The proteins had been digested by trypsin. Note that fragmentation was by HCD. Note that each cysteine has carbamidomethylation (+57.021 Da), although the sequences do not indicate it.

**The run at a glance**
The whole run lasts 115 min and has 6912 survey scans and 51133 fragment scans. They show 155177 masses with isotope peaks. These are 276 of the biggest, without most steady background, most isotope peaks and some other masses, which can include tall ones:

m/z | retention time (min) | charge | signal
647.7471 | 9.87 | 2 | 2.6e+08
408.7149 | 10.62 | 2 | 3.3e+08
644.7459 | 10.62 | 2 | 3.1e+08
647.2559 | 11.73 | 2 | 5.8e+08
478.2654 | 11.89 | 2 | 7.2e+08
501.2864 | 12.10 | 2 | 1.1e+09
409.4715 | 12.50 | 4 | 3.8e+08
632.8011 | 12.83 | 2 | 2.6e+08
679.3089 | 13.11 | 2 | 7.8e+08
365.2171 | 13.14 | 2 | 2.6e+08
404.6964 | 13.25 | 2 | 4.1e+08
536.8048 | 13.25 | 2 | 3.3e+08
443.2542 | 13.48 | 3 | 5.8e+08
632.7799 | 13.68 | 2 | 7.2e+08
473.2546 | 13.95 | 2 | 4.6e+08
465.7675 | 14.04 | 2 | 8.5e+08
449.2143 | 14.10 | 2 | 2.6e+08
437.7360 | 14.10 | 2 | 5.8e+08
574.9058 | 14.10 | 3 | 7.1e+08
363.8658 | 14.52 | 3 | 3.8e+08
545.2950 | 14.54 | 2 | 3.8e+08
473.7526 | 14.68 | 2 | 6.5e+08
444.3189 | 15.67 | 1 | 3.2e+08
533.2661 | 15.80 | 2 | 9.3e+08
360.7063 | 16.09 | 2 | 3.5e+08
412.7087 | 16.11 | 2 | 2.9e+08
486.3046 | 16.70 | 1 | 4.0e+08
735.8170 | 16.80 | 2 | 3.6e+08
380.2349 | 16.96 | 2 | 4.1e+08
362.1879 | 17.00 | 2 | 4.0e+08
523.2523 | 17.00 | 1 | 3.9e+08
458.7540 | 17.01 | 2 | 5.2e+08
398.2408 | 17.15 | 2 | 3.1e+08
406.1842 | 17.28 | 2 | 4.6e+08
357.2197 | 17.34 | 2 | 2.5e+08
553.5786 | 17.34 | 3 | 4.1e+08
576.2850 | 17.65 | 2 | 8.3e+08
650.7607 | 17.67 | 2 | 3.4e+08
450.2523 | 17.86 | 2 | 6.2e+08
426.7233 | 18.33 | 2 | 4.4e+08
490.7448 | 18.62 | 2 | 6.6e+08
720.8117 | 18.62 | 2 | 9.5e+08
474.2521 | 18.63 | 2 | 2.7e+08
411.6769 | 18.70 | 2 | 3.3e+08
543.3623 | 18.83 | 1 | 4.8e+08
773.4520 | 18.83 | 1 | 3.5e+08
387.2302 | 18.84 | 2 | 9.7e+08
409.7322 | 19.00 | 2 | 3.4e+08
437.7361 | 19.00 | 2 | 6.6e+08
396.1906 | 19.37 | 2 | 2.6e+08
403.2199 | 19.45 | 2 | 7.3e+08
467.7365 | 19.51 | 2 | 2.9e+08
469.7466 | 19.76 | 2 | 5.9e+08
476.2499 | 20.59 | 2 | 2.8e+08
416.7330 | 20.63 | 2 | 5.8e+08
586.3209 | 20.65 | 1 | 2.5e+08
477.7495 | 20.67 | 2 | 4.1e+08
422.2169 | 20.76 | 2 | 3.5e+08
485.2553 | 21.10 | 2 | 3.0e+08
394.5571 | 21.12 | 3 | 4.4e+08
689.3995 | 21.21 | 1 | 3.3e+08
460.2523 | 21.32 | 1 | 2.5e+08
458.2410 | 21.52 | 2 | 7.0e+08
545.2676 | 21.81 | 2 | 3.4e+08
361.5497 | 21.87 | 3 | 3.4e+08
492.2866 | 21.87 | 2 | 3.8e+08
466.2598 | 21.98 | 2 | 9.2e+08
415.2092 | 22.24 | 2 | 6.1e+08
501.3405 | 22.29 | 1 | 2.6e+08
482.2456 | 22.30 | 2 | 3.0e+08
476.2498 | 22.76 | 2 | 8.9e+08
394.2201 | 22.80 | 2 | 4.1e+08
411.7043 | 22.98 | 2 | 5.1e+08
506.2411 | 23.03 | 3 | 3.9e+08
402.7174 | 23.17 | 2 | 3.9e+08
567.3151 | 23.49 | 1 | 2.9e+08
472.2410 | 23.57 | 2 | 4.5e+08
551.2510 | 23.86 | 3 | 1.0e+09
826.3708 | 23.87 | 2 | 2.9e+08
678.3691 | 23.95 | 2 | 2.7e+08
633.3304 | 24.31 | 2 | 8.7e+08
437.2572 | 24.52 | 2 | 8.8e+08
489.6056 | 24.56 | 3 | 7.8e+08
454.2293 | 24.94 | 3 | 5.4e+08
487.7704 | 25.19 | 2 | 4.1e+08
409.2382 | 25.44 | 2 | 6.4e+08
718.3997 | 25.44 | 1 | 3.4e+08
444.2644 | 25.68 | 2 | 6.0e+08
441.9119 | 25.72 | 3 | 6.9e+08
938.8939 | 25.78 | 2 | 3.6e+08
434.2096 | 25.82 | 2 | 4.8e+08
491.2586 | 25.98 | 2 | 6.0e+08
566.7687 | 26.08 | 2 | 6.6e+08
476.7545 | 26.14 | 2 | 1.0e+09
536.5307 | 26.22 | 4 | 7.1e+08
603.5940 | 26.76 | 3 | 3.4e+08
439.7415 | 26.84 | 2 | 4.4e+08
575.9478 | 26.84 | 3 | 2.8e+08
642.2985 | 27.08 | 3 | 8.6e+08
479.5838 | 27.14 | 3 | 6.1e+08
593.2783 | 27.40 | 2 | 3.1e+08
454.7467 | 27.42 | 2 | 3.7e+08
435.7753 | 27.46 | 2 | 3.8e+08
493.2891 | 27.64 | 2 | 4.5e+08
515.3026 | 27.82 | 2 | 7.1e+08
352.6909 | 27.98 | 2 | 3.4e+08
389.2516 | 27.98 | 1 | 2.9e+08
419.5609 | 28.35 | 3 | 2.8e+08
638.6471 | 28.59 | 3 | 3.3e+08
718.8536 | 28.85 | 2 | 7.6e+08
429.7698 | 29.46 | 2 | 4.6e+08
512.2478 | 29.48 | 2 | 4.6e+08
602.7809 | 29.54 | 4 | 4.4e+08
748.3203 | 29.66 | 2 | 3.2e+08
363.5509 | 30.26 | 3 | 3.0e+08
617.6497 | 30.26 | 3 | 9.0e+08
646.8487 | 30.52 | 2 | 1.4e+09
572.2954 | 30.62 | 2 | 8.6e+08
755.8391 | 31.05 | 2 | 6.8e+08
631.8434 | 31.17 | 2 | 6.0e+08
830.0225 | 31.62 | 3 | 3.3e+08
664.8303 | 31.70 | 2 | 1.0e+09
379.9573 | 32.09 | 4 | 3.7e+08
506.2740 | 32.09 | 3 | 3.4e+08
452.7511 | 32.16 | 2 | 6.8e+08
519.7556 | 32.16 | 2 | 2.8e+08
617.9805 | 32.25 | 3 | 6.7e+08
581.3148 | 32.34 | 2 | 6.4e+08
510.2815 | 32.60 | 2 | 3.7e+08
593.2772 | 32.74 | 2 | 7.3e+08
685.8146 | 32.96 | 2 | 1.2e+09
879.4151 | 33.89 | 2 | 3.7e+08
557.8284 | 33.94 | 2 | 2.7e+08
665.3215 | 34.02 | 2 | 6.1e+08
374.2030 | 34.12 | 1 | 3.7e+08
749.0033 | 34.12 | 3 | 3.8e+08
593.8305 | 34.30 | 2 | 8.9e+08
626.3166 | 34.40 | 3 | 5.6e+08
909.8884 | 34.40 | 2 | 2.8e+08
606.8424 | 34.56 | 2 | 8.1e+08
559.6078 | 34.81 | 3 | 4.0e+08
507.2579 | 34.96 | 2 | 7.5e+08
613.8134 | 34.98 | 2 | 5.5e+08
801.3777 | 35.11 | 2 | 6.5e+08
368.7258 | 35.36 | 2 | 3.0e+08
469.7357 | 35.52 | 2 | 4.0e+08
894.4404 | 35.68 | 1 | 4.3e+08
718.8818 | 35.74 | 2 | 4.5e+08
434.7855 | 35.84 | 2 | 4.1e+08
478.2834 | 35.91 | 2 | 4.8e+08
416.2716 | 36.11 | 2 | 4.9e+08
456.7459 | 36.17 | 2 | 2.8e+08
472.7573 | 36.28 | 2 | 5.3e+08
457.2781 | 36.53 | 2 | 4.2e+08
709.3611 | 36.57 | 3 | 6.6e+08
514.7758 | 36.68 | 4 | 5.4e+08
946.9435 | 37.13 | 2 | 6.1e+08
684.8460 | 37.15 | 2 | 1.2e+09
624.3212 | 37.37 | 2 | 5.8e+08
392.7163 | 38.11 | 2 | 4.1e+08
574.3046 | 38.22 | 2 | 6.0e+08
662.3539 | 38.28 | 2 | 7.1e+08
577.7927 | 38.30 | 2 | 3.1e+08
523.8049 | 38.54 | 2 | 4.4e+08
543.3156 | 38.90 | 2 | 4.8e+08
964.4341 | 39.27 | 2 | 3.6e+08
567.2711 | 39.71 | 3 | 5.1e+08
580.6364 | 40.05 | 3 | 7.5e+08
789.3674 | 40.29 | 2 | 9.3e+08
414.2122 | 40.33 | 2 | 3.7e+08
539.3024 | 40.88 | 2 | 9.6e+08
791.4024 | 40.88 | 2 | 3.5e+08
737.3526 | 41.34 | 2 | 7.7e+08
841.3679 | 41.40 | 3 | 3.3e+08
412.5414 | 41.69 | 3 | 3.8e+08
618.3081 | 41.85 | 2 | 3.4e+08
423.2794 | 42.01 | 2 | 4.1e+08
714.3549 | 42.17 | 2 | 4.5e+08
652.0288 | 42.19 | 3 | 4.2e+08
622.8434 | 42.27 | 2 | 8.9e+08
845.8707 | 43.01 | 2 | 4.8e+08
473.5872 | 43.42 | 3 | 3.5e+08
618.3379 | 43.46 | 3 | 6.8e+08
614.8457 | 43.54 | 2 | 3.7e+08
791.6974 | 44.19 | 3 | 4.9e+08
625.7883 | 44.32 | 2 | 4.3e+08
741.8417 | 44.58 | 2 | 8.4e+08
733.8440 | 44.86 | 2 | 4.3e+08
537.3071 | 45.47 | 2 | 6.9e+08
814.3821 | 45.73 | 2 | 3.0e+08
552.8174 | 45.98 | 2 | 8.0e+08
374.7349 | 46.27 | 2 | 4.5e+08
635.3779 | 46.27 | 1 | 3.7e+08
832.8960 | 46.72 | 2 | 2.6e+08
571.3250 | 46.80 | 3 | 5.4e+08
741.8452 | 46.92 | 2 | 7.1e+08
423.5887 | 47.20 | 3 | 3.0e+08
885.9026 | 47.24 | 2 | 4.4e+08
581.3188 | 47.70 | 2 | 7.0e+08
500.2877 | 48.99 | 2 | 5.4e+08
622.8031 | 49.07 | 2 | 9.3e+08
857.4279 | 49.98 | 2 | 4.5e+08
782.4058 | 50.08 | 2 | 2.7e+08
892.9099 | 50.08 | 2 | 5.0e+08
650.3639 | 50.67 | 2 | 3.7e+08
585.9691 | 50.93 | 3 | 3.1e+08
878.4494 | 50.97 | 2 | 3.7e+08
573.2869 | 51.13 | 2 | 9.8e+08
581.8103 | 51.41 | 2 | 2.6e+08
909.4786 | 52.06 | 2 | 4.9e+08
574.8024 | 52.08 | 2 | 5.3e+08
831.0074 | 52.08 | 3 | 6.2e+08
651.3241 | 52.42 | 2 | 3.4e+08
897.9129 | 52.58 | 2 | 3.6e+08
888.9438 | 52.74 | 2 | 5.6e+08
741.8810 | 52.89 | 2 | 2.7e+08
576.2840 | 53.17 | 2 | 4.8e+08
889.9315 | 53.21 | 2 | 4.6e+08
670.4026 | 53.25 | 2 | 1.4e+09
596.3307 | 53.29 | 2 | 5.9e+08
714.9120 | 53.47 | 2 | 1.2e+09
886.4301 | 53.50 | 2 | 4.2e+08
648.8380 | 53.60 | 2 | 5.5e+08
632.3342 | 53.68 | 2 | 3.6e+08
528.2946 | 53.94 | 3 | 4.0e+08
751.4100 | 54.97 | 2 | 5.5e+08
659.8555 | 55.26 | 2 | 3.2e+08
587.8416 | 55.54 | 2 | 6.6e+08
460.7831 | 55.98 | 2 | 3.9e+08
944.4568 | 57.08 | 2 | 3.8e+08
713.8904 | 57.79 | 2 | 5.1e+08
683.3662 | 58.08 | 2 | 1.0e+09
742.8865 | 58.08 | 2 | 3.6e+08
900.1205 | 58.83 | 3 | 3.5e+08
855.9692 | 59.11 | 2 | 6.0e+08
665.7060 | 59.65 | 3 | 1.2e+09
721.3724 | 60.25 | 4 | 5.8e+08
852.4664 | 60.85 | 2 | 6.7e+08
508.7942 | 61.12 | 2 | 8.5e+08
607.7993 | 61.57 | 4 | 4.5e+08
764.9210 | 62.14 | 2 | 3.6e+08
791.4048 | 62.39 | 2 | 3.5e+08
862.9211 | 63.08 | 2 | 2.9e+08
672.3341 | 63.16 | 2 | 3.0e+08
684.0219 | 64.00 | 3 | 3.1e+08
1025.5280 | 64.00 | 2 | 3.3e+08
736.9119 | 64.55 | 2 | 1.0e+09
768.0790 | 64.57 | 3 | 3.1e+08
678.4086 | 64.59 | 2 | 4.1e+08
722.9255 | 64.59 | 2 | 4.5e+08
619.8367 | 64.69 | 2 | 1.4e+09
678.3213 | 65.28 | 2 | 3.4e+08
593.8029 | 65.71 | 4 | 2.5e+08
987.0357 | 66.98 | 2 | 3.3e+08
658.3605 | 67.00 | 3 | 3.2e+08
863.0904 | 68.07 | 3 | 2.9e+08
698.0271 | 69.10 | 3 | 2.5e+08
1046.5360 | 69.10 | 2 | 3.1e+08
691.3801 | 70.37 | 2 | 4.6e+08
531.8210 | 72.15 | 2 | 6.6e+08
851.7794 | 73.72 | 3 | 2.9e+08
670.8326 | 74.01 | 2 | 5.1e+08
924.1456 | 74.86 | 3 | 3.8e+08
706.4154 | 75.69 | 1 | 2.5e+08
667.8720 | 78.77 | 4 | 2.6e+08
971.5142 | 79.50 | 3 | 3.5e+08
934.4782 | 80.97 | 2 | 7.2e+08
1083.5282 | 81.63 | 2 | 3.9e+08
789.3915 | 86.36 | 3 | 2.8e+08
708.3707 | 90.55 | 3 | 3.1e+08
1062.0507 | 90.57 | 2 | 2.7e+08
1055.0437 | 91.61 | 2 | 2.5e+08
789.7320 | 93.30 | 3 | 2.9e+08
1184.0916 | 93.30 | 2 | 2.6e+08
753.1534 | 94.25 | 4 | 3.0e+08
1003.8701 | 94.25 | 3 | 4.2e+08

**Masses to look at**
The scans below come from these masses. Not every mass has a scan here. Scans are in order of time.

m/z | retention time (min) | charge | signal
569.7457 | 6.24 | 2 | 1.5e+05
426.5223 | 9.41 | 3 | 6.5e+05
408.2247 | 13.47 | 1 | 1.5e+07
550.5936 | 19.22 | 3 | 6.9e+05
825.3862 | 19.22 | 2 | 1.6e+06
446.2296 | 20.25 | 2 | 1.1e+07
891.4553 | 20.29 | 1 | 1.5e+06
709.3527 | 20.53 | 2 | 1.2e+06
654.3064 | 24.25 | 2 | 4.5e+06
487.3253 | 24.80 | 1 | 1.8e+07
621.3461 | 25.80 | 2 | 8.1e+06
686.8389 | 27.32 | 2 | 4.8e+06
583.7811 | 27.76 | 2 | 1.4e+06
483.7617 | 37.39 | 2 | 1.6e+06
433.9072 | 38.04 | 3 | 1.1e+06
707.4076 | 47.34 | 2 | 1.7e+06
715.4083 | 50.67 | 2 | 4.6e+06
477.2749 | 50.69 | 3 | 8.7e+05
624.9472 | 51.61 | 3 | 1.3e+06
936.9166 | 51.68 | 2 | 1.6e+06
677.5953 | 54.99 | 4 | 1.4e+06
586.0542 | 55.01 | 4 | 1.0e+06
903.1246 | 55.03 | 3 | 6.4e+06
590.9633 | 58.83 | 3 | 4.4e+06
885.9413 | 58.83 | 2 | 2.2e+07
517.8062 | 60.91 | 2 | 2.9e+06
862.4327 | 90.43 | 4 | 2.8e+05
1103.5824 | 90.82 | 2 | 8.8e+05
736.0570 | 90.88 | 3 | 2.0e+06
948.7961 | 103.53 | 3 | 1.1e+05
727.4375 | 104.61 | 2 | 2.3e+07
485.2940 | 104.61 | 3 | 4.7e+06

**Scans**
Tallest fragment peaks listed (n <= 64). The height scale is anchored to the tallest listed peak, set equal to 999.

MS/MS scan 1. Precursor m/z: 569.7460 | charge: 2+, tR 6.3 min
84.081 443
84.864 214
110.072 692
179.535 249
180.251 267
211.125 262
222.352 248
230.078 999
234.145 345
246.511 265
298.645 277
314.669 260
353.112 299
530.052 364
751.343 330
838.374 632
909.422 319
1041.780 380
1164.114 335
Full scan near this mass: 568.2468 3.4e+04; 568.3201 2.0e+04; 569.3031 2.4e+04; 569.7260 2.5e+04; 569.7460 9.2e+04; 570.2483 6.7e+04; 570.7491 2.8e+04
Candidates, best first:
1. DNASESAESTK, 0.90
Matched peaks: 751.34 is y7; 838.37 is y8; 909.42 is y9; 230.08 is b2; 84.08 is immonium K-NH3

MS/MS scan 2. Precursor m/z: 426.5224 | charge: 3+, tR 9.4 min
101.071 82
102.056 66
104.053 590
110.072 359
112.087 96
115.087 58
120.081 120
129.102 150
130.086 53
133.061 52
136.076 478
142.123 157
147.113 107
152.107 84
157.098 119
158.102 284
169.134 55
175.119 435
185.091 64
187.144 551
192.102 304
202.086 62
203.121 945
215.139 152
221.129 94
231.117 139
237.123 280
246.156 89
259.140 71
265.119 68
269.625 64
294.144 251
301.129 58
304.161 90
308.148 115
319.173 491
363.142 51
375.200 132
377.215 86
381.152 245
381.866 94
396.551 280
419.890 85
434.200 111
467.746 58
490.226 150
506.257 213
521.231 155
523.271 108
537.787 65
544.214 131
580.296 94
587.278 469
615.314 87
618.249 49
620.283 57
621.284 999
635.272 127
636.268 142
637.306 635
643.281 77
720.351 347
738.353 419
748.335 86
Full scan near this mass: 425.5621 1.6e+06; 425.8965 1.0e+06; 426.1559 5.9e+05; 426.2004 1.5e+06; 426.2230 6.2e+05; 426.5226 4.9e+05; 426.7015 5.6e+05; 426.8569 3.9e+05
Candidates, best first:
1. DQHYVNSDGSR, 0.99
Matched peaks: 175.12 is y1; 319.17 is y3; 434.20 is y4; 521.23 is y5; 635.27 is y6; 381.15 is b3; 544.21 is b4; 643.28 is b5; 618.25 is y6-NH3; 363.14 is b3-H2O; 101.07 is immonium Q; 110.07 is immonium H; 112.09 is immonium R-NH3; 136.08 is immonium Y

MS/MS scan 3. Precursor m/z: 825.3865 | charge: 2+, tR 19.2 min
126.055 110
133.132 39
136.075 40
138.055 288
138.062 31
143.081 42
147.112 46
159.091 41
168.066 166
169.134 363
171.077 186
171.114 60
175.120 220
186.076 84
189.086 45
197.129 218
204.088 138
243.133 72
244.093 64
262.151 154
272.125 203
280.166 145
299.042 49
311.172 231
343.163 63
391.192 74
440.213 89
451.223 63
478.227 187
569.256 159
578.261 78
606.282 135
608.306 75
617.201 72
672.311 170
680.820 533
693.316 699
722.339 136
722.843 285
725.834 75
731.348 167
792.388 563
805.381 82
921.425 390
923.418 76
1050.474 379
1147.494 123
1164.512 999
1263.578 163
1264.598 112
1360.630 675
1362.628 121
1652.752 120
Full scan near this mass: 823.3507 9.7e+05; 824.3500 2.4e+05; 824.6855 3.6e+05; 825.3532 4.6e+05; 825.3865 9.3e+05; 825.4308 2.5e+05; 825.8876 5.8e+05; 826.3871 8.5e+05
Candidates, best first:
1. TSTPVNEEVSQSESR, 0.99
Matched peaks: 175.12 is y1; 262.15 is y2; 391.19 is y3; 478.23 is y4; 606.28 is y5; 693.32 is y6; 792.39 is y7; 921.43 is y8; 1050.47 is y9; 1164.51 is y10; 1263.58 is y11; 1360.63 is y12; 680.82 is y12 2+; 731.35 is y13 2+; 189.09 is b2; 1147.49 is y10-NH3; 672.31 is y12-NH3 2+; 722.34 is y13-H2O 2+; 722.84 is y13-NH3 2+; 171.08 is b2-H2O; 272.13 is b3-H2O; 169.13 is int PV-CO; 197.13 is int PV; 244.09 is int NE; 311.17 is int PVN; 343.16 is int VNE; 440.21 is int PVNE; 569.26 is int PVNEE

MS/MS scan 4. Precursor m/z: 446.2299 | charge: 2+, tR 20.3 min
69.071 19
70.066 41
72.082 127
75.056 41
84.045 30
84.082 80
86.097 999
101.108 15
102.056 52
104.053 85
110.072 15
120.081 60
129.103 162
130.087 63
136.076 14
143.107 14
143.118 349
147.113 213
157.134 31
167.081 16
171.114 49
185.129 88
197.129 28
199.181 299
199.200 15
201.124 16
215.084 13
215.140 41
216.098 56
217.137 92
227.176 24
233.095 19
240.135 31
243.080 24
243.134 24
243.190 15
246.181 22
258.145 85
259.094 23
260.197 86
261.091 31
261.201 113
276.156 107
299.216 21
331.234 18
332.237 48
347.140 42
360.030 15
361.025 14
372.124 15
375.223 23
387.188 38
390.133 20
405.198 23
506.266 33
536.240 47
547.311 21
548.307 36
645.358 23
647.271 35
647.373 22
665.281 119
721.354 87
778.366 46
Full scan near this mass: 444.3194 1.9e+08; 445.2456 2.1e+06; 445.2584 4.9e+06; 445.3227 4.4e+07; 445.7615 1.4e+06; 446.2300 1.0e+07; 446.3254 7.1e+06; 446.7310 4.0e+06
Candidates, best first:
1. LIEMEEK, 0.98
Matched peaks: 147.11 is y1; 276.16 is y2; 405.20 is y3; 536.24 is y4; 665.28 is y5; 778.37 is y6; 227.18 is b2; 129.10 is y1-H2O; 130.09 is y1-NH3; 258.15 is y2-H2O; 387.19 is y3-H2O; 647.27 is y5-H2O; 199.18 is a2; 215.14 is int IE-CO; 233.10 is int EM-CO; 243.08 is int EM-H2O; 243.13 is int IE; 259.09 is int EE; 261.09 is int EM; 372.12 is int EME-H2O; 390.13 is int EME; 84.05 is immonium E-H2O; 84.08 is immonium K-NH3; 86.10 is immonium L/I; 101.11 is immonium K; 102.06 is immonium E; 104.05 is immonium M

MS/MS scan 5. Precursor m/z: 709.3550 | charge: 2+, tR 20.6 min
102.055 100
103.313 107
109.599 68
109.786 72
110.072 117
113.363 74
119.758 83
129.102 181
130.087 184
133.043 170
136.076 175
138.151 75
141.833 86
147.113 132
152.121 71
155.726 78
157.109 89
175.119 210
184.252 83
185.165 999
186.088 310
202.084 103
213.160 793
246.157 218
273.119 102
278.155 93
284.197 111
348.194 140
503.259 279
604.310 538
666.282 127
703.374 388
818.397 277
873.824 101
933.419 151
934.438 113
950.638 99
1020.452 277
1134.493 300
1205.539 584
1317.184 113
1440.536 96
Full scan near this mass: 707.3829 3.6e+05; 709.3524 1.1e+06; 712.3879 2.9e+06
Candidates, best first:
1. LVANSDDVTAGEAR, 0.99
Matched peaks: 175.12 is y1; 246.16 is y2; 503.26 is y5; 604.31 is y6; 703.37 is y7; 818.40 is y8; 933.42 is y9; 1020.45 is y10; 1134.49 is y11; 1205.54 is y12; 213.16 is b2; 284.20 is b3; 157.11 is y1-H2O; 185.17 is a2; 186.09 is int AN; 202.08 is int NS; 273.12 is int ANS; 102.06 is immonium E

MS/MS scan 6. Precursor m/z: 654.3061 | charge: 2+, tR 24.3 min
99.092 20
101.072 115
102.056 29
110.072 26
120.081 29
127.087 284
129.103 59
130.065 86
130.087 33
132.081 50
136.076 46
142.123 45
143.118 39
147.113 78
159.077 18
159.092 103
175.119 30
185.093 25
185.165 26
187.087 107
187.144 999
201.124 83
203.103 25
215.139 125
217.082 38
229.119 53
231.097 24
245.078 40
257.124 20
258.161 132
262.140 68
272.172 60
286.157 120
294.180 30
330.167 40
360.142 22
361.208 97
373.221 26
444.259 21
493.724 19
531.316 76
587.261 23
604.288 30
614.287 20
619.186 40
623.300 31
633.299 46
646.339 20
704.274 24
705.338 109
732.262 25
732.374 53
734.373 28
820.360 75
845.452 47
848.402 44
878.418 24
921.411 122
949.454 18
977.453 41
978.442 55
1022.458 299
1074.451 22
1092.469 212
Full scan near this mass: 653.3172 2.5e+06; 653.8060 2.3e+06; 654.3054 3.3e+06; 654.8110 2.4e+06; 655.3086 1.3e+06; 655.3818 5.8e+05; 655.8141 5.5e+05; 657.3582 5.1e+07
Candidates, best first:
1. VWTTDTCATPR, 0.99
Matched peaks: 175.12 is y1; 272.17 is y2; 373.22 is y3; 444.26 is y4; 604.29 is y5; 705.34 is y6; 820.36 is y7; 921.41 is y8; 1022.46 is y9; 286.16 is b2; 587.26 is y5-NH3; 258.16 is a2; 159.09 is immonium W
Probable co-eluting peptide: TIDEDSDGIVDK, charge 2, m/z 653.80; its peaks: 147.11 is y1; 215.14 is b2; 262.14 is y2; 330.17 is b3; 361.21 is y3; 531.32 is y5; 646.34 is y6; 848.40 is y8; 1092.47 is y10

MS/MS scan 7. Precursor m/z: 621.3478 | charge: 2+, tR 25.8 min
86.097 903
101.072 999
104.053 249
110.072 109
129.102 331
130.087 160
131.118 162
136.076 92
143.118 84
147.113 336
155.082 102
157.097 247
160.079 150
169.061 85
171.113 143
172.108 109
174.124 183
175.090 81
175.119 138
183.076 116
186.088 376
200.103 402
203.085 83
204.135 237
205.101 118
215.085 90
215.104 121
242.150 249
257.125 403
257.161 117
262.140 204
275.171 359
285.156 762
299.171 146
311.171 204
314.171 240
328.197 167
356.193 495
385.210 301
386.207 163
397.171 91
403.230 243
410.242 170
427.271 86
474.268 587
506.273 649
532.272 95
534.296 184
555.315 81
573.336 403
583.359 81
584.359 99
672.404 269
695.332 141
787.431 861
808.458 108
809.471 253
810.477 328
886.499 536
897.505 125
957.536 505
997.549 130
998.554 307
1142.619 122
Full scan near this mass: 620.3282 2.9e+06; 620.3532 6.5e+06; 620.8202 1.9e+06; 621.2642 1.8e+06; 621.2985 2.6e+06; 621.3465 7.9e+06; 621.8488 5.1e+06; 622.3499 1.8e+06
Candidates, best first: no peptide assigned

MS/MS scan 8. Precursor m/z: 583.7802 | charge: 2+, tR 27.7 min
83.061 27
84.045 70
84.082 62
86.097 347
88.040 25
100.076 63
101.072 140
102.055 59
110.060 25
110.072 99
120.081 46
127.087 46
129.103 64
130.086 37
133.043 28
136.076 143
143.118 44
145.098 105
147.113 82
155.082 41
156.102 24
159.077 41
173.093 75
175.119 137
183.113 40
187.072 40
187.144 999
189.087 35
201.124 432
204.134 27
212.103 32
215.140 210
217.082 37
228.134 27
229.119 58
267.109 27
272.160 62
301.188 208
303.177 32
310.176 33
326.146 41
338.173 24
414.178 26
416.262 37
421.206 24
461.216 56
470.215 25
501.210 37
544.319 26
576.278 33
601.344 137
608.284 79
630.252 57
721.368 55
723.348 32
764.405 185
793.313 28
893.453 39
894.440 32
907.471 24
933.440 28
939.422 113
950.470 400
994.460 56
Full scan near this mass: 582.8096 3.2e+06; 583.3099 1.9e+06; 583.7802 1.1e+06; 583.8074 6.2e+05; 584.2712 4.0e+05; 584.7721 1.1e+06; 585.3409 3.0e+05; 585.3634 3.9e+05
Candidates, best first:
1. ATGSEIFCPGK, 0.99
Matched peaks: 147.11 is y1; 204.13 is y2; 301.19 is y3; 461.22 is y4; 608.28 is y5; 721.37 is y6; 994.46 is y9; 173.09 is b2; 129.10 is y1-H2O; 130.09 is y1-NH3; 155.08 is b2-H2O; 212.10 is b3-H2O; 145.10 is a2; 84.05 is immonium E-H2O; 84.08 is immonium K-NH3; 86.10 is immonium L/I; 102.06 is immonium E; 120.08 is immonium F; 133.04 is immonium C(cam)

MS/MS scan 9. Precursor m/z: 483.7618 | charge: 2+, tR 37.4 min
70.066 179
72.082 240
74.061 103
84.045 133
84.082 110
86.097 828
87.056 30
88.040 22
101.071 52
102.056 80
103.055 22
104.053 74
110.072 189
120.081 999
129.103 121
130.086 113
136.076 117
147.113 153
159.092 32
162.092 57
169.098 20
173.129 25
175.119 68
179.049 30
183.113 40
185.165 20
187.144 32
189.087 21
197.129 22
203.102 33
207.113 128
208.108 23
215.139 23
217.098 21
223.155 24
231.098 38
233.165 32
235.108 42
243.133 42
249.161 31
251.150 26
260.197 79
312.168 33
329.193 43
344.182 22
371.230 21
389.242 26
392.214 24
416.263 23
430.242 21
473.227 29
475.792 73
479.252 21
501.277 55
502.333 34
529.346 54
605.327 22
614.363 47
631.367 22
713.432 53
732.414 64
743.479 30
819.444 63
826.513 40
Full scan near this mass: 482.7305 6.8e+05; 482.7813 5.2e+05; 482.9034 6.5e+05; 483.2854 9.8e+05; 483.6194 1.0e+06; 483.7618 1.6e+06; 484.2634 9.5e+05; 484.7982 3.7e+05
Candidates, best first:
1. FSTELELK, 0.99
Matched peaks: 147.11 is y1; 260.20 is y2; 389.24 is y3; 631.37 is y5; 732.41 is y6; 819.44 is y7; 235.11 is b2; 129.10 is y1-H2O; 130.09 is y1-NH3; 371.23 is y3-H2O; 217.10 is b2-H2O; 207.11 is a2; 189.09 is int ST; 203.10 is int TE-CO; 215.14 is int EL-CO; 231.10 is int TE; 243.13 is int EL; 344.18 is int TEL; 473.23 is int TELE; 74.06 is immonium T; 84.05 is immonium E-H2O; 84.08 is immonium K-NH3; 86.10 is immonium L/I; 102.06 is immonium E; 120.08 is immonium F
Probable co-eluting peptide: LNGTVHLVIATPGR, charge 3, m/z 483.28; its peaks: 175.12 is y1; 329.19 is y3; 430.24 is y4; 501.28 is y5; 614.36 is y6; 713.43 is y7; 826.51 is y8

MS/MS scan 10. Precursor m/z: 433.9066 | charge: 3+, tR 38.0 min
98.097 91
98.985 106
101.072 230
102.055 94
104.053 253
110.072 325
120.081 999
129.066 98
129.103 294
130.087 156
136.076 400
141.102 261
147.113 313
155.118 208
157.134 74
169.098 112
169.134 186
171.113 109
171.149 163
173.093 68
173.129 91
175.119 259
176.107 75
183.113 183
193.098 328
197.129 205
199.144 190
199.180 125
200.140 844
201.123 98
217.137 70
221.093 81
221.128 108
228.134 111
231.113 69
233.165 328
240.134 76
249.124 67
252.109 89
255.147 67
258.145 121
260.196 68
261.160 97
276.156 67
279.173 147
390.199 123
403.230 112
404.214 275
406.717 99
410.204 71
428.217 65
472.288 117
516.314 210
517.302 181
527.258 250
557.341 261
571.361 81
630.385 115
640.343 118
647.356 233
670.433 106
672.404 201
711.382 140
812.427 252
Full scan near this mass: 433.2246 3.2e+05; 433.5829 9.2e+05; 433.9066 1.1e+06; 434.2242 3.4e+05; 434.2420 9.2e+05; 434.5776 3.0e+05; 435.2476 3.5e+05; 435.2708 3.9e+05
Candidates, best first:
1. NILFTAIHNEK, 0.99
Matched peaks: 147.11 is y1; 276.16 is y2; 390.20 is y3; 527.26 is y4; 640.34 is y5; 711.38 is y6; 812.43 is y7; 406.72 is y7 2+; 228.13 is b2; 129.10 is y1-H2O; 130.09 is y1-NH3; 258.15 is y2-H2O; 200.14 is a2; 102.06 is immonium E; 110.07 is immonium H; 120.08 is immonium F
Probable co-eluting peptide: APASTIQILGAEK, charge 3, m/z 433.58; its peaks: 169.10 is b2; 240.13 is b3; 404.21 is y4; 428.22 is b5; 517.30 is y5; 630.39 is y6

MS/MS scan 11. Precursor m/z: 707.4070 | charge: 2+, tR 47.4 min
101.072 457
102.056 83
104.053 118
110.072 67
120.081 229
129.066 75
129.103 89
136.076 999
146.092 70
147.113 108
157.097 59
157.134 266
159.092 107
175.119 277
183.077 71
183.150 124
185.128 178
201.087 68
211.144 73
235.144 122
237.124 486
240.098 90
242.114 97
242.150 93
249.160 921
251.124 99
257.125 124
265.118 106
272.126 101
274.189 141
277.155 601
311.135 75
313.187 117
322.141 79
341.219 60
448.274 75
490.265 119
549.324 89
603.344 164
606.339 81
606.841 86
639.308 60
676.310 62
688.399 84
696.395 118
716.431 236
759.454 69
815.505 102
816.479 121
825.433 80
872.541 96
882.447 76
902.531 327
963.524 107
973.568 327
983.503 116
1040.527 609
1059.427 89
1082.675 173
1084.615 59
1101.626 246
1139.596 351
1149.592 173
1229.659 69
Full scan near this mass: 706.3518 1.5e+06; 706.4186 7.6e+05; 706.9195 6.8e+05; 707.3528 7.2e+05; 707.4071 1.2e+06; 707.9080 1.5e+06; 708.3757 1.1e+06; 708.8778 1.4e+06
Candidates, best first:
1. ALQQASVIISEVR, 0.99
Matched peaks: 175.12 is y1; 274.19 is y2; 490.27 is y4; 603.34 is y5; 716.43 is y6; 815.51 is y7; 902.53 is y8; 973.57 is y9; 1101.63 is y10; 185.13 is b2; 313.19 is b3; 606.34 is y11-H2O 2+; 157.13 is a2; 101.07 is immonium Q; 102.06 is immonium E; 606.84 is y11-H2O 2+ isotope
Probable co-eluting peptide: LYVGGTEFTTSIK, charge 2, m/z 708.38; its peaks: 147.11 is y1; 277.16 is b2; 448.27 is y4; 549.32 is y5; 696.40 is y6; 825.43 is y7; 983.50 is y9; 1040.53 is y10; 1139.60 is y11

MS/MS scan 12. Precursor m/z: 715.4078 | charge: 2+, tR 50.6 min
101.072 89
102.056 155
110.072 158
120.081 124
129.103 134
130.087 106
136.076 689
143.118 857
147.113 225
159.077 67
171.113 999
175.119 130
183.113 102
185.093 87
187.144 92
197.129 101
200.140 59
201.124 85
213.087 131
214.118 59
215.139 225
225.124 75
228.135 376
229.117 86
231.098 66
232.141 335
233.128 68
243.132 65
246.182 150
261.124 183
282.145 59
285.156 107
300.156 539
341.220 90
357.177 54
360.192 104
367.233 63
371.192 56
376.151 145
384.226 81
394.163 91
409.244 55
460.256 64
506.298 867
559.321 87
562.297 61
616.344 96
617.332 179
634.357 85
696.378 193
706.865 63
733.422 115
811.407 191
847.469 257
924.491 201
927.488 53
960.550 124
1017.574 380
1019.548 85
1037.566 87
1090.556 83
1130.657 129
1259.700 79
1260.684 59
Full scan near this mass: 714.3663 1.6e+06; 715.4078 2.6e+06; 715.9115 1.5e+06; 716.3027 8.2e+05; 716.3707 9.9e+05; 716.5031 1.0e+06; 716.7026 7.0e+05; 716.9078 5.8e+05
Candidates, best first:
1. AVELGLNVQPYVK, 0.99
Matched peaks: 147.11 is y1; 246.18 is y2; 409.24 is y3; 506.30 is y4; 634.36 is y5; 733.42 is y6; 847.47 is y7; 960.55 is y8; 1017.57 is y9; 1130.66 is y10; 1259.70 is y11; 171.11 is b2; 300.16 is b3; 129.10 is y1-H2O; 130.09 is y1-NH3; 617.33 is y5-NH3; 282.15 is b3-H2O; 143.12 is a2; 200.14 is int LN-CO; 201.12 is int VE-CO; 214.12 is int NV; 215.14 is int EL-CO; 225.12 is int EL-H2O; 228.14 is int LN; 229.12 is int VE; 233.13 is int PY-CO; 243.13 is int EL; 261.12 is int PY; 285.16 is int GLN; 360.19 is int PYV; 384.23 is int GLNV; 101.07 is immonium Q; 102.06 is immonium E; 136.08 is immonium Y

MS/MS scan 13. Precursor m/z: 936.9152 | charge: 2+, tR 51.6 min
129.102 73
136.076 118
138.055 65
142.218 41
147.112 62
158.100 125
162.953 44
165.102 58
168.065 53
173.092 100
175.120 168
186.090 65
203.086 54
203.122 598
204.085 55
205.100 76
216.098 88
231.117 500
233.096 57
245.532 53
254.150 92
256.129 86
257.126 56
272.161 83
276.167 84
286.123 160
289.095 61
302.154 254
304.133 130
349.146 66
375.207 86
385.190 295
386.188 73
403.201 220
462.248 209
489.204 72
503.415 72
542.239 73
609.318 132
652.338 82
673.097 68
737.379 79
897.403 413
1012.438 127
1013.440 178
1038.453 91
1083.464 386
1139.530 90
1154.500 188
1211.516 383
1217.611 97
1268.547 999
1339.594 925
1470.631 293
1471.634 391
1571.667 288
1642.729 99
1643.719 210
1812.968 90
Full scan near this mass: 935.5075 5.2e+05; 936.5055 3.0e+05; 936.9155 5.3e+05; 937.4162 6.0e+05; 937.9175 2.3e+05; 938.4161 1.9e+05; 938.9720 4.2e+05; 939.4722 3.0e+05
Candidates, best first:
1. MVATMAGGAADCQFWTR, 0.99
Matched peaks: 175.12 is y1; 276.17 is y2; 462.25 is y3; 609.32 is y4; 737.38 is y5; 897.40 is y6; 1012.44 is y7; 1083.46 is y8; 542.24 is y8 2+; 1154.50 is y9; 1211.52 is y10; 1268.55 is y11; 1339.59 is y12; 1470.63 is y13; 1571.67 is y14; 1642.73 is y15; 231.12 is b2; 302.15 is b3; 403.20 is b4; 385.19 is b4-H2O; 203.12 is a2; 375.21 is a4; 173.09 is int AT; 203.09 is int MA; 205.10 is int TM-CO; 233.10 is int TM; 254.15 is int VAT-H2O; 257.13 is int AGGA; 272.16 is int VAT; 286.12 is int ATM-H2O; 289.10 is int CQ; 304.13 is int ATM; 1471.63 is y13 isotope

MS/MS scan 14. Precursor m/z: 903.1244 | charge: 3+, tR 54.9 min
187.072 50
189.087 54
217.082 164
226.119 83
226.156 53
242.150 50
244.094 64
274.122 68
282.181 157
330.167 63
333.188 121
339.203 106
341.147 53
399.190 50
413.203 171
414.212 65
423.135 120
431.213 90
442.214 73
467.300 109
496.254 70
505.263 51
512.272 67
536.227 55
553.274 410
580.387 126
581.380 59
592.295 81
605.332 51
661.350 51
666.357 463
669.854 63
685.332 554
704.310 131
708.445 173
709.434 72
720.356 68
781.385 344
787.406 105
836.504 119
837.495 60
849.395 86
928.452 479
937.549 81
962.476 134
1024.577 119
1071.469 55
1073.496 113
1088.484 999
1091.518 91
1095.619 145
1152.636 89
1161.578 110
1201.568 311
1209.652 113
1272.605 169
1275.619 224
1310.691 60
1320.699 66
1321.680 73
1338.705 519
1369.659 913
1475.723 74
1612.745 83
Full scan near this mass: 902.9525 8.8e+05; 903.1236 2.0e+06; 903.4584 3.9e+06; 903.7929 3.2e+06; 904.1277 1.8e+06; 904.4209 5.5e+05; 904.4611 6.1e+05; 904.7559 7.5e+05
Candidates, best first:
1. KPQILQQTSAGGEPAICFDIGYSAR, 0.99
Matched peaks: 333.19 is y3; 496.25 is y4; 553.27 is y5; 666.36 is y6; 781.39 is y7; 928.45 is y8; 1088.48 is y9; 1201.57 is y10; 1272.61 is y11; 1369.66 is y12; 685.33 is y12 2+; 1612.75 is y15; 226.16 is b2; 467.30 is b4; 580.39 is b5; 708.45 is b6; 836.50 is b7; 937.55 is b8; 1024.58 is b9; 1095.62 is b10; 1152.64 is b11; 1209.65 is b12; 605.33 is b12 2+; 1338.71 is b13; 669.85 is b13 2+; 1071.47 is y9-NH3; 536.23 is y9-NH3 2+; 282.18 is b5-NH3 2+; 1320.70 is b13-H2O; 1321.68 is b13-NH3; 187.07 is int GE; 189.09 is int TS; 226.12 is int PQ; 242.15 is int QI; 244.09 is int GGE; 274.12 is int IC; 339.20 is int PQI; 341.15 is int GGEP; 423.14 is int CFD; 442.21 is int PAIC; 704.31 is int PAICFD
Probable co-eluting peptide: SEITVNAQLEQSTEQK, charge 2, m/z 902.95; its peaks: 217.08 is b2; 330.17 is b3; 431.21 is b4; 505.26 is y4; 592.30 is y5; 720.36 is y6; 849.40 is y7; 962.48 is y8; 1161.58 is y10; 1275.62 is y11

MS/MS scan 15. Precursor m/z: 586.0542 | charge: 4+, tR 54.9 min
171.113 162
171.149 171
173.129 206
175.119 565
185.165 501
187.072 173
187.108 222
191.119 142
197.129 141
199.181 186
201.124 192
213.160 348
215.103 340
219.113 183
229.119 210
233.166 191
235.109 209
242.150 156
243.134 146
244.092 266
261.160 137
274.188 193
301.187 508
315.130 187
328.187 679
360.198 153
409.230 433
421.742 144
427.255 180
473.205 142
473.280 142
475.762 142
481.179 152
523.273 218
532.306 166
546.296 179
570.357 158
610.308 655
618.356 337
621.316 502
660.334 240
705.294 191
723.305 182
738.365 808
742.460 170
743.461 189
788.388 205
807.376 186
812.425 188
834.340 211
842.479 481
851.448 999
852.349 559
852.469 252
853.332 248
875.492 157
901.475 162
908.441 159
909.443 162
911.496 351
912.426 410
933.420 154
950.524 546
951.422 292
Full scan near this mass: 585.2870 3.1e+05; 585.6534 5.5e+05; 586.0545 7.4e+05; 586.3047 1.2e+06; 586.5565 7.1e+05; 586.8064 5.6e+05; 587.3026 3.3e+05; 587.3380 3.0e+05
Candidates, best first:
1. ELHNGGDEVLDVLVIQSNPHR, 0.99
Matched peaks: 175.12 is y1; 409.23 is y3; 523.27 is y4; 610.31 is y5; 738.37 is y6; 851.45 is y7; 950.52 is y8; 475.76 is y8 2+; 532.31 is y9 2+; 243.13 is b2; 723.31 is b7; 852.35 is b8; 951.42 is b9; 705.29 is b7-H2O; 834.34 is b8-H2O; 933.42 is b9-H2O; 328.19 is int VLD; 427.26 is int VLDV

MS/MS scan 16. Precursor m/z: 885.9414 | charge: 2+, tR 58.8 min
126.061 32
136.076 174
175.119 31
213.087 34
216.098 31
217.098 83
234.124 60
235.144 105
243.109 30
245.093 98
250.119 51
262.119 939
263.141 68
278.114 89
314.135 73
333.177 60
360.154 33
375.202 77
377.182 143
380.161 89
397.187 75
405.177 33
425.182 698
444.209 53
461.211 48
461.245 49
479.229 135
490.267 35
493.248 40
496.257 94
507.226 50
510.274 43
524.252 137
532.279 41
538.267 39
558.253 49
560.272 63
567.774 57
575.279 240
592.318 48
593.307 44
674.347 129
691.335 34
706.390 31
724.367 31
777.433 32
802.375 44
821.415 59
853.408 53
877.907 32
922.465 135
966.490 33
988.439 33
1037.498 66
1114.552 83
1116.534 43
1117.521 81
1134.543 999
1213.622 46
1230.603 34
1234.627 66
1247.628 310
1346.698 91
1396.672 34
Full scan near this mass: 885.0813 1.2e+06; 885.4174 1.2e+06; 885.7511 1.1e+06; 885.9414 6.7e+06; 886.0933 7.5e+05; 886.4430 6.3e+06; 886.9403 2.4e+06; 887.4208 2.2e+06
Candidates, best first:
1. FNYVLPDTFVNQGEK, 0.99
Matched peaks: 333.18 is y3; 575.28 is y5; 674.35 is y6; 821.42 is y7; 922.47 is y8; 1037.50 is y9; 1134.54 is y10; 567.77 is y10 2+; 1247.63 is y11; 1346.70 is y12; 262.12 is b2; 425.18 is b3; 524.25 is b4; 444.21 is y4-NH3; 558.25 is y5-NH3; 1116.53 is y10-H2O; 1117.52 is y10-NH3; 1230.60 is y11-NH3; 245.09 is b2-NH3; 507.23 is b4-NH3; 234.12 is a2; 397.19 is a3; 496.26 is a4; 213.09 is int PD; 235.14 is int YV-CO; 243.11 is int NQ; 250.12 is int NY-CO; 263.14 is int YV; 278.11 is int NY; 314.14 is int PDT; 377.18 is int NYV; 490.27 is int NYVL; 560.27 is int PDTFV; 136.08 is immonium Y

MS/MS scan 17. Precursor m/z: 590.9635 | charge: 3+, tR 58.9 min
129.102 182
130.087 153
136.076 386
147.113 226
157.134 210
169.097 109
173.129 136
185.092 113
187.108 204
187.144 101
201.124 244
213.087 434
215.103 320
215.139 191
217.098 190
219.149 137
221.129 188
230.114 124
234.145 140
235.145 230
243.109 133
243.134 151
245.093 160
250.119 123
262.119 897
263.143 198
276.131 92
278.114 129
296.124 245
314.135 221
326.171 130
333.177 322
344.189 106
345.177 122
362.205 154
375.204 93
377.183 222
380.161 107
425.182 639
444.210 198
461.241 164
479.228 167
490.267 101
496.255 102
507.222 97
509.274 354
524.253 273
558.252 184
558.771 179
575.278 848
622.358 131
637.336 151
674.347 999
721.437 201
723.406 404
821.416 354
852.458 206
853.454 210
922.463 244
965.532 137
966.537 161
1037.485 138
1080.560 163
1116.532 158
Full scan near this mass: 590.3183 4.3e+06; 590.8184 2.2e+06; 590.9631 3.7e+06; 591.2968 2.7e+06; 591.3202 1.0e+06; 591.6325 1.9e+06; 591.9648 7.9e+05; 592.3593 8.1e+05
Same neutral mass as scan 16, at another charge and at about the same time. The peaks in common include that scan's b3, b4, y3, y5, y6, y7, y8 and y9.
Candidates, best first:
1. FNYVLPDTFVNQGEK, 0.99
Matched peaks: 147.11 is y1; 333.18 is y3; 575.28 is y5; 674.35 is y6; 821.42 is y7; 922.46 is y8; 1037.49 is y9; 262.12 is b2; 425.18 is b3; 524.25 is b4; 637.34 is b5; 129.10 is y1-H2O; 130.09 is y1-NH3; 444.21 is y4-NH3; 558.25 is y5-NH3; 1116.53 is y10-H2O; 558.77 is y10-H2O 2+; 245.09 is b2-NH3; 507.22 is b4-NH3; 496.26 is a4; 185.09 is int PD-CO; 213.09 is int PD; 243.11 is int NQ; 250.12 is int NY-CO; 278.11 is int NY; 296.12 is int PDT-H2O; 314.14 is int PDT; 326.17 is int LPD; 377.18 is int NYV; 490.27 is int NYVL; 136.08 is immonium Y

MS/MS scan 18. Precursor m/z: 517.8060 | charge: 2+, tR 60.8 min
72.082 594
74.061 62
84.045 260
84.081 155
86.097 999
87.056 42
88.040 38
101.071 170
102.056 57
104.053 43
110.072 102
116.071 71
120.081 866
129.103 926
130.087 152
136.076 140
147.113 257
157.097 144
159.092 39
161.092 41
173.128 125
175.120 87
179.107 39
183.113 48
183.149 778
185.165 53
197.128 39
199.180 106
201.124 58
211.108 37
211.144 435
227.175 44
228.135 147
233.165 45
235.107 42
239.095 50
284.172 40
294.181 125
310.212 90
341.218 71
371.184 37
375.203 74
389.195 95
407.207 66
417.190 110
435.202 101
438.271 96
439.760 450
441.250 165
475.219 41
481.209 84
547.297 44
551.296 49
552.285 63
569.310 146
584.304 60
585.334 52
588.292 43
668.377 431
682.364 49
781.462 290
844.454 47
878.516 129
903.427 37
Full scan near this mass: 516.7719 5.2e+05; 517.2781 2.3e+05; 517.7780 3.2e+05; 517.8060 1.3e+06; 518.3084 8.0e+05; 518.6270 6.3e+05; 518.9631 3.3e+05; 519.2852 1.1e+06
Candidates, best first:
1. GVPLVQFFK, 0.99
Matched peaks: 147.11 is y1; 294.18 is y2; 441.25 is y3; 569.31 is y4; 668.38 is y5; 781.46 is y6; 878.52 is y7; 439.76 is y7 2+; 157.10 is b2; 130.09 is y1-NH3; 551.30 is y4-H2O; 552.29 is y4-NH3; 129.10 is a2; 183.15 is int PL-CO; 197.13 is int VP; 211.14 is int PL; 228.14 is int VQ; 310.21 is int VPL; 341.22 is int LVQ; 375.20 is int VQF; 438.27 is int PLVQ; 72.08 is immonium V; 84.05 is immonium Q-NH3; 84.08 is immonium K-NH3; 86.10 is immonium L/I; 101.07 is immonium Q; 120.08 is immonium F

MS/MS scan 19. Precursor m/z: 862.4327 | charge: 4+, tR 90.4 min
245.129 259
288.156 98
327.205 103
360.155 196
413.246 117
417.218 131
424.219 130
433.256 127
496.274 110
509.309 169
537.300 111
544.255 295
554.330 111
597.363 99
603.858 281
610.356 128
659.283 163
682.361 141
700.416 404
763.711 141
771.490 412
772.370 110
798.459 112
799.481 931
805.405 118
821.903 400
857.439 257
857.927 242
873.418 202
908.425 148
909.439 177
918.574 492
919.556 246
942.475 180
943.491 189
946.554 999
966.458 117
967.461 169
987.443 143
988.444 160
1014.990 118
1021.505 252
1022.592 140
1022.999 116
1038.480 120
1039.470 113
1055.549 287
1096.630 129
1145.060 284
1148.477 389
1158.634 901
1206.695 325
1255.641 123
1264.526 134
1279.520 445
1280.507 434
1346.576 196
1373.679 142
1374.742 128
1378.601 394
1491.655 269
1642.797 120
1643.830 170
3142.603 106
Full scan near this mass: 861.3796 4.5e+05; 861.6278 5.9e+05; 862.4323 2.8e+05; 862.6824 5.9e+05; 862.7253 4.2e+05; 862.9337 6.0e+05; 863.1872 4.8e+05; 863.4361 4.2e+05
Candidates, best first:
1. YLRPVAVFPDPFLGGLNVLVMCDTLDHEMK, 0.90
Matched peaks: 544.26 is y4; 659.28 is y5; 772.37 is y6; 873.42 is y7; 988.44 is y8; 1148.48 is y9; 1279.52 is y10; 1378.60 is y11; 1491.66 is y12; 909.44 is y15 2+; 966.46 is y17 2+; 1023.00 is y18 2+; 1145.06 is y20 2+; 763.71 is y20 3+; 433.26 is b3; 700.42 is b6; 799.48 is b7; 946.55 is b8; 1158.63 is b10; 771.49 is a7; 857.93 is precursor-H2O 4+; 245.13 is int FP; 327.21 is int LNV; 360.16 is int FPD

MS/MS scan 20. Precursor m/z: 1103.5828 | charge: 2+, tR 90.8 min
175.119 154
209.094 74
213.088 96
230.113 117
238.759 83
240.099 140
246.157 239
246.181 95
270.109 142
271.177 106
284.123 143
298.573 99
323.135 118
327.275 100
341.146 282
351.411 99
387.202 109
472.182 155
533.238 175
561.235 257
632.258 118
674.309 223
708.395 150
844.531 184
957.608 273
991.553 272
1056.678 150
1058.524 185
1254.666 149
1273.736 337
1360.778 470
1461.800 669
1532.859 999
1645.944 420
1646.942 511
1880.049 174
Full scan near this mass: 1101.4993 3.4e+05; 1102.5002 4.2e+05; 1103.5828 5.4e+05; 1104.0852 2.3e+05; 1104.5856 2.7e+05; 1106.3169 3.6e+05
Candidates, best first:
1. GPDAGYIATSGCVLSAALTLIR, 0.99
Matched peaks: 175.12 is y1; 844.53 is y8; 957.61 is y9; 1056.68 is y10; 1273.74 is y12; 1360.78 is y13; 1461.80 is y14; 1532.86 is y15; 1645.94 is y16; 270.11 is b3; 341.15 is b4; 561.24 is b6; 674.31 is b7; 271.18 is y2-NH3; 323.14 is b4-H2O; 533.24 is a6; 213.09 is int PD; 230.11 is int SAA; 284.12 is int PDA; 1646.94 is y16 isotope

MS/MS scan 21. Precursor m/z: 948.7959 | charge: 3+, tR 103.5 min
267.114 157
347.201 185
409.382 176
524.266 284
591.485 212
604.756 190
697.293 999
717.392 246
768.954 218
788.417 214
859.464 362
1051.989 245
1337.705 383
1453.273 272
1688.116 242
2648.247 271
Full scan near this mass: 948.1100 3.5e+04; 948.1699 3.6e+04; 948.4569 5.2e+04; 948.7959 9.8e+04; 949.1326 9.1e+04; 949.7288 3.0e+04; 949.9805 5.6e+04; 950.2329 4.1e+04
Candidates, best first:
1. YPWTSEQNMANAILTTYAAAVAEATR picked at isotope +1, 0.60
Matched peaks: 347.20 is y3; 717.39 is y7; 788.42 is y8; 859.46 is y9; 1337.71 is y13

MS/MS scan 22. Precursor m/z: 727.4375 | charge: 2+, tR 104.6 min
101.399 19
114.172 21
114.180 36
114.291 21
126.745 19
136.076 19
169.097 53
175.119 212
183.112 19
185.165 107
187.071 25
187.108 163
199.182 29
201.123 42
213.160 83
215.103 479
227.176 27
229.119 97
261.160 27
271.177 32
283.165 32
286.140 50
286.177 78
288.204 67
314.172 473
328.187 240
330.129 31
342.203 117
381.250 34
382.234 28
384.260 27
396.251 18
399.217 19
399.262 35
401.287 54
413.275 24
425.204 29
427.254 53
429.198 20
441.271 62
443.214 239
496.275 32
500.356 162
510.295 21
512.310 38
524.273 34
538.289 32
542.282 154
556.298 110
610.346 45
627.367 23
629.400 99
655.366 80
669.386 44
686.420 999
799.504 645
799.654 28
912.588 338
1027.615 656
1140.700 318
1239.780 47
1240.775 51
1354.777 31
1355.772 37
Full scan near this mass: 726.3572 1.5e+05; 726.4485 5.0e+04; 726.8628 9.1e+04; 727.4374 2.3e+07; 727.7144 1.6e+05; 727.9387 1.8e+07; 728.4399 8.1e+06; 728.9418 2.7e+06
Candidates, best first:
1. VDVLDLIGEVLLR, 0.99
Matched peaks: 175.12 is y1; 288.20 is y2; 401.29 is y3; 500.36 is y4; 629.40 is y5; 686.42 is y6; 799.50 is y7; 912.59 is y8; 1027.62 is y9; 1140.70 is y10; 215.10 is b2; 314.17 is b3; 427.25 is b4; 542.28 is b5; 655.37 is b6; 271.18 is y2-NH3; 384.26 is y3-NH3; 524.27 is b5-H2O; 187.11 is a2; 286.18 is a3; 399.26 is a4; 627.37 is a6; 185.17 is int VL-CO; 187.07 is int GE; 199.18 is int LI-CO; 201.12 is int LD-CO; 213.16 is int VL; 227.18 is int LI; 229.12 is int LD; 286.14 is int GEV; 328.19 is int DVL; 342.20 is int LDL; 441.27 is int VLDL; 443.21 is int DVLD

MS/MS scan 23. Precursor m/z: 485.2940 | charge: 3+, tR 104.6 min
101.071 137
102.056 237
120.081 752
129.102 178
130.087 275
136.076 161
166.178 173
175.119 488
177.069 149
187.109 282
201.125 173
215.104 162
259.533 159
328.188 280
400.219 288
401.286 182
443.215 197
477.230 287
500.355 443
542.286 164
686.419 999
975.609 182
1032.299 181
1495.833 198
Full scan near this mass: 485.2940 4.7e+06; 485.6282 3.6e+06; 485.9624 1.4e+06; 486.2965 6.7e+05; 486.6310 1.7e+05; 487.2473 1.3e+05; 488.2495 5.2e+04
The same neutral mass as scan 22, at another charge and at about the same time. Recurring here: that scan's b2, b5, y1, y3, y4 and y6.
Candidates, best first:
1. VDVLDLIGEVLLR, 0.99
Matched peaks: 175.12 is y1; 401.29 is y3; 500.36 is y4; 686.42 is y6; 215.10 is b2; 542.29 is b5; 187.11 is a2; 328.19 is int DVL; 443.22 is int DVLD; 102.06 is immonium E

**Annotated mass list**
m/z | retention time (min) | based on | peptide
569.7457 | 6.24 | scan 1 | DNASESAESTK
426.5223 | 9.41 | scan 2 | DQHYVNSDGSR
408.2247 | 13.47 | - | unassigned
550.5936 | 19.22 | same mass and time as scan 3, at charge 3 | TSTPVNEEVSQSESR
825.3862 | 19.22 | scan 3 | TSTPVNEEVSQSESR
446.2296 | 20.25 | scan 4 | LIEMEEK
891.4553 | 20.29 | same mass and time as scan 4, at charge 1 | LIEMEEK
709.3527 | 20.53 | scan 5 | LVANSDDVTAGEAR
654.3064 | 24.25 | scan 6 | VWTTDTCATPR
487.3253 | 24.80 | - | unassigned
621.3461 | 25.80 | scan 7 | unassigned
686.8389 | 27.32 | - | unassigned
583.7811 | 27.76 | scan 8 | ATGSEIFCPGK
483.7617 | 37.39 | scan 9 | FSTELELK
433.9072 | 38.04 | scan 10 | NILFTAIHNEK
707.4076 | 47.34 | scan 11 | ALQQASVIISEVR
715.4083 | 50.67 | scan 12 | AVELGLNVQPYVK
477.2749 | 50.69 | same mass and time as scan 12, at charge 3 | AVELGLNVQPYVK
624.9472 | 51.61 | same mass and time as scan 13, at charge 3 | MVATMAGGAADCQFWTR
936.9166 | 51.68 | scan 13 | MVATMAGGAADCQFWTR
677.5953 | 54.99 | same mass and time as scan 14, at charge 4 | KPQILQQTSAGGEPAICFDIGYSAR
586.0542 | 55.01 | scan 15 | ELHNGGDEVLDVLVIQSNPHR
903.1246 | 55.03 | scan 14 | KPQILQQTSAGGEPAICFDIGYSAR
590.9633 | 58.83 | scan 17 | FNYVLPDTFVNQGEK
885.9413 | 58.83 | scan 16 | FNYVLPDTFVNQGEK
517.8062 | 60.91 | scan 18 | GVPLVQFFK
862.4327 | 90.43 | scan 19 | YLRPVAVFPDPFLGGLNVLVMCDTLDHEMK
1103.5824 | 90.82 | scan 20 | GPDAGYIATSGCVLSAALTLIR
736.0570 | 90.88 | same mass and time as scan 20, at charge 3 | GPDAGYIATSGCVLSAALTLIR
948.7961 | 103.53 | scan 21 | YPWTSEQNMANAILTTYAAAVAEATR picked at isotope +1 (uncertain)
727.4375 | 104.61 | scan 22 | VDVLDLIGEVLLR
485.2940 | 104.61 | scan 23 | VDVLDLIGEVLLR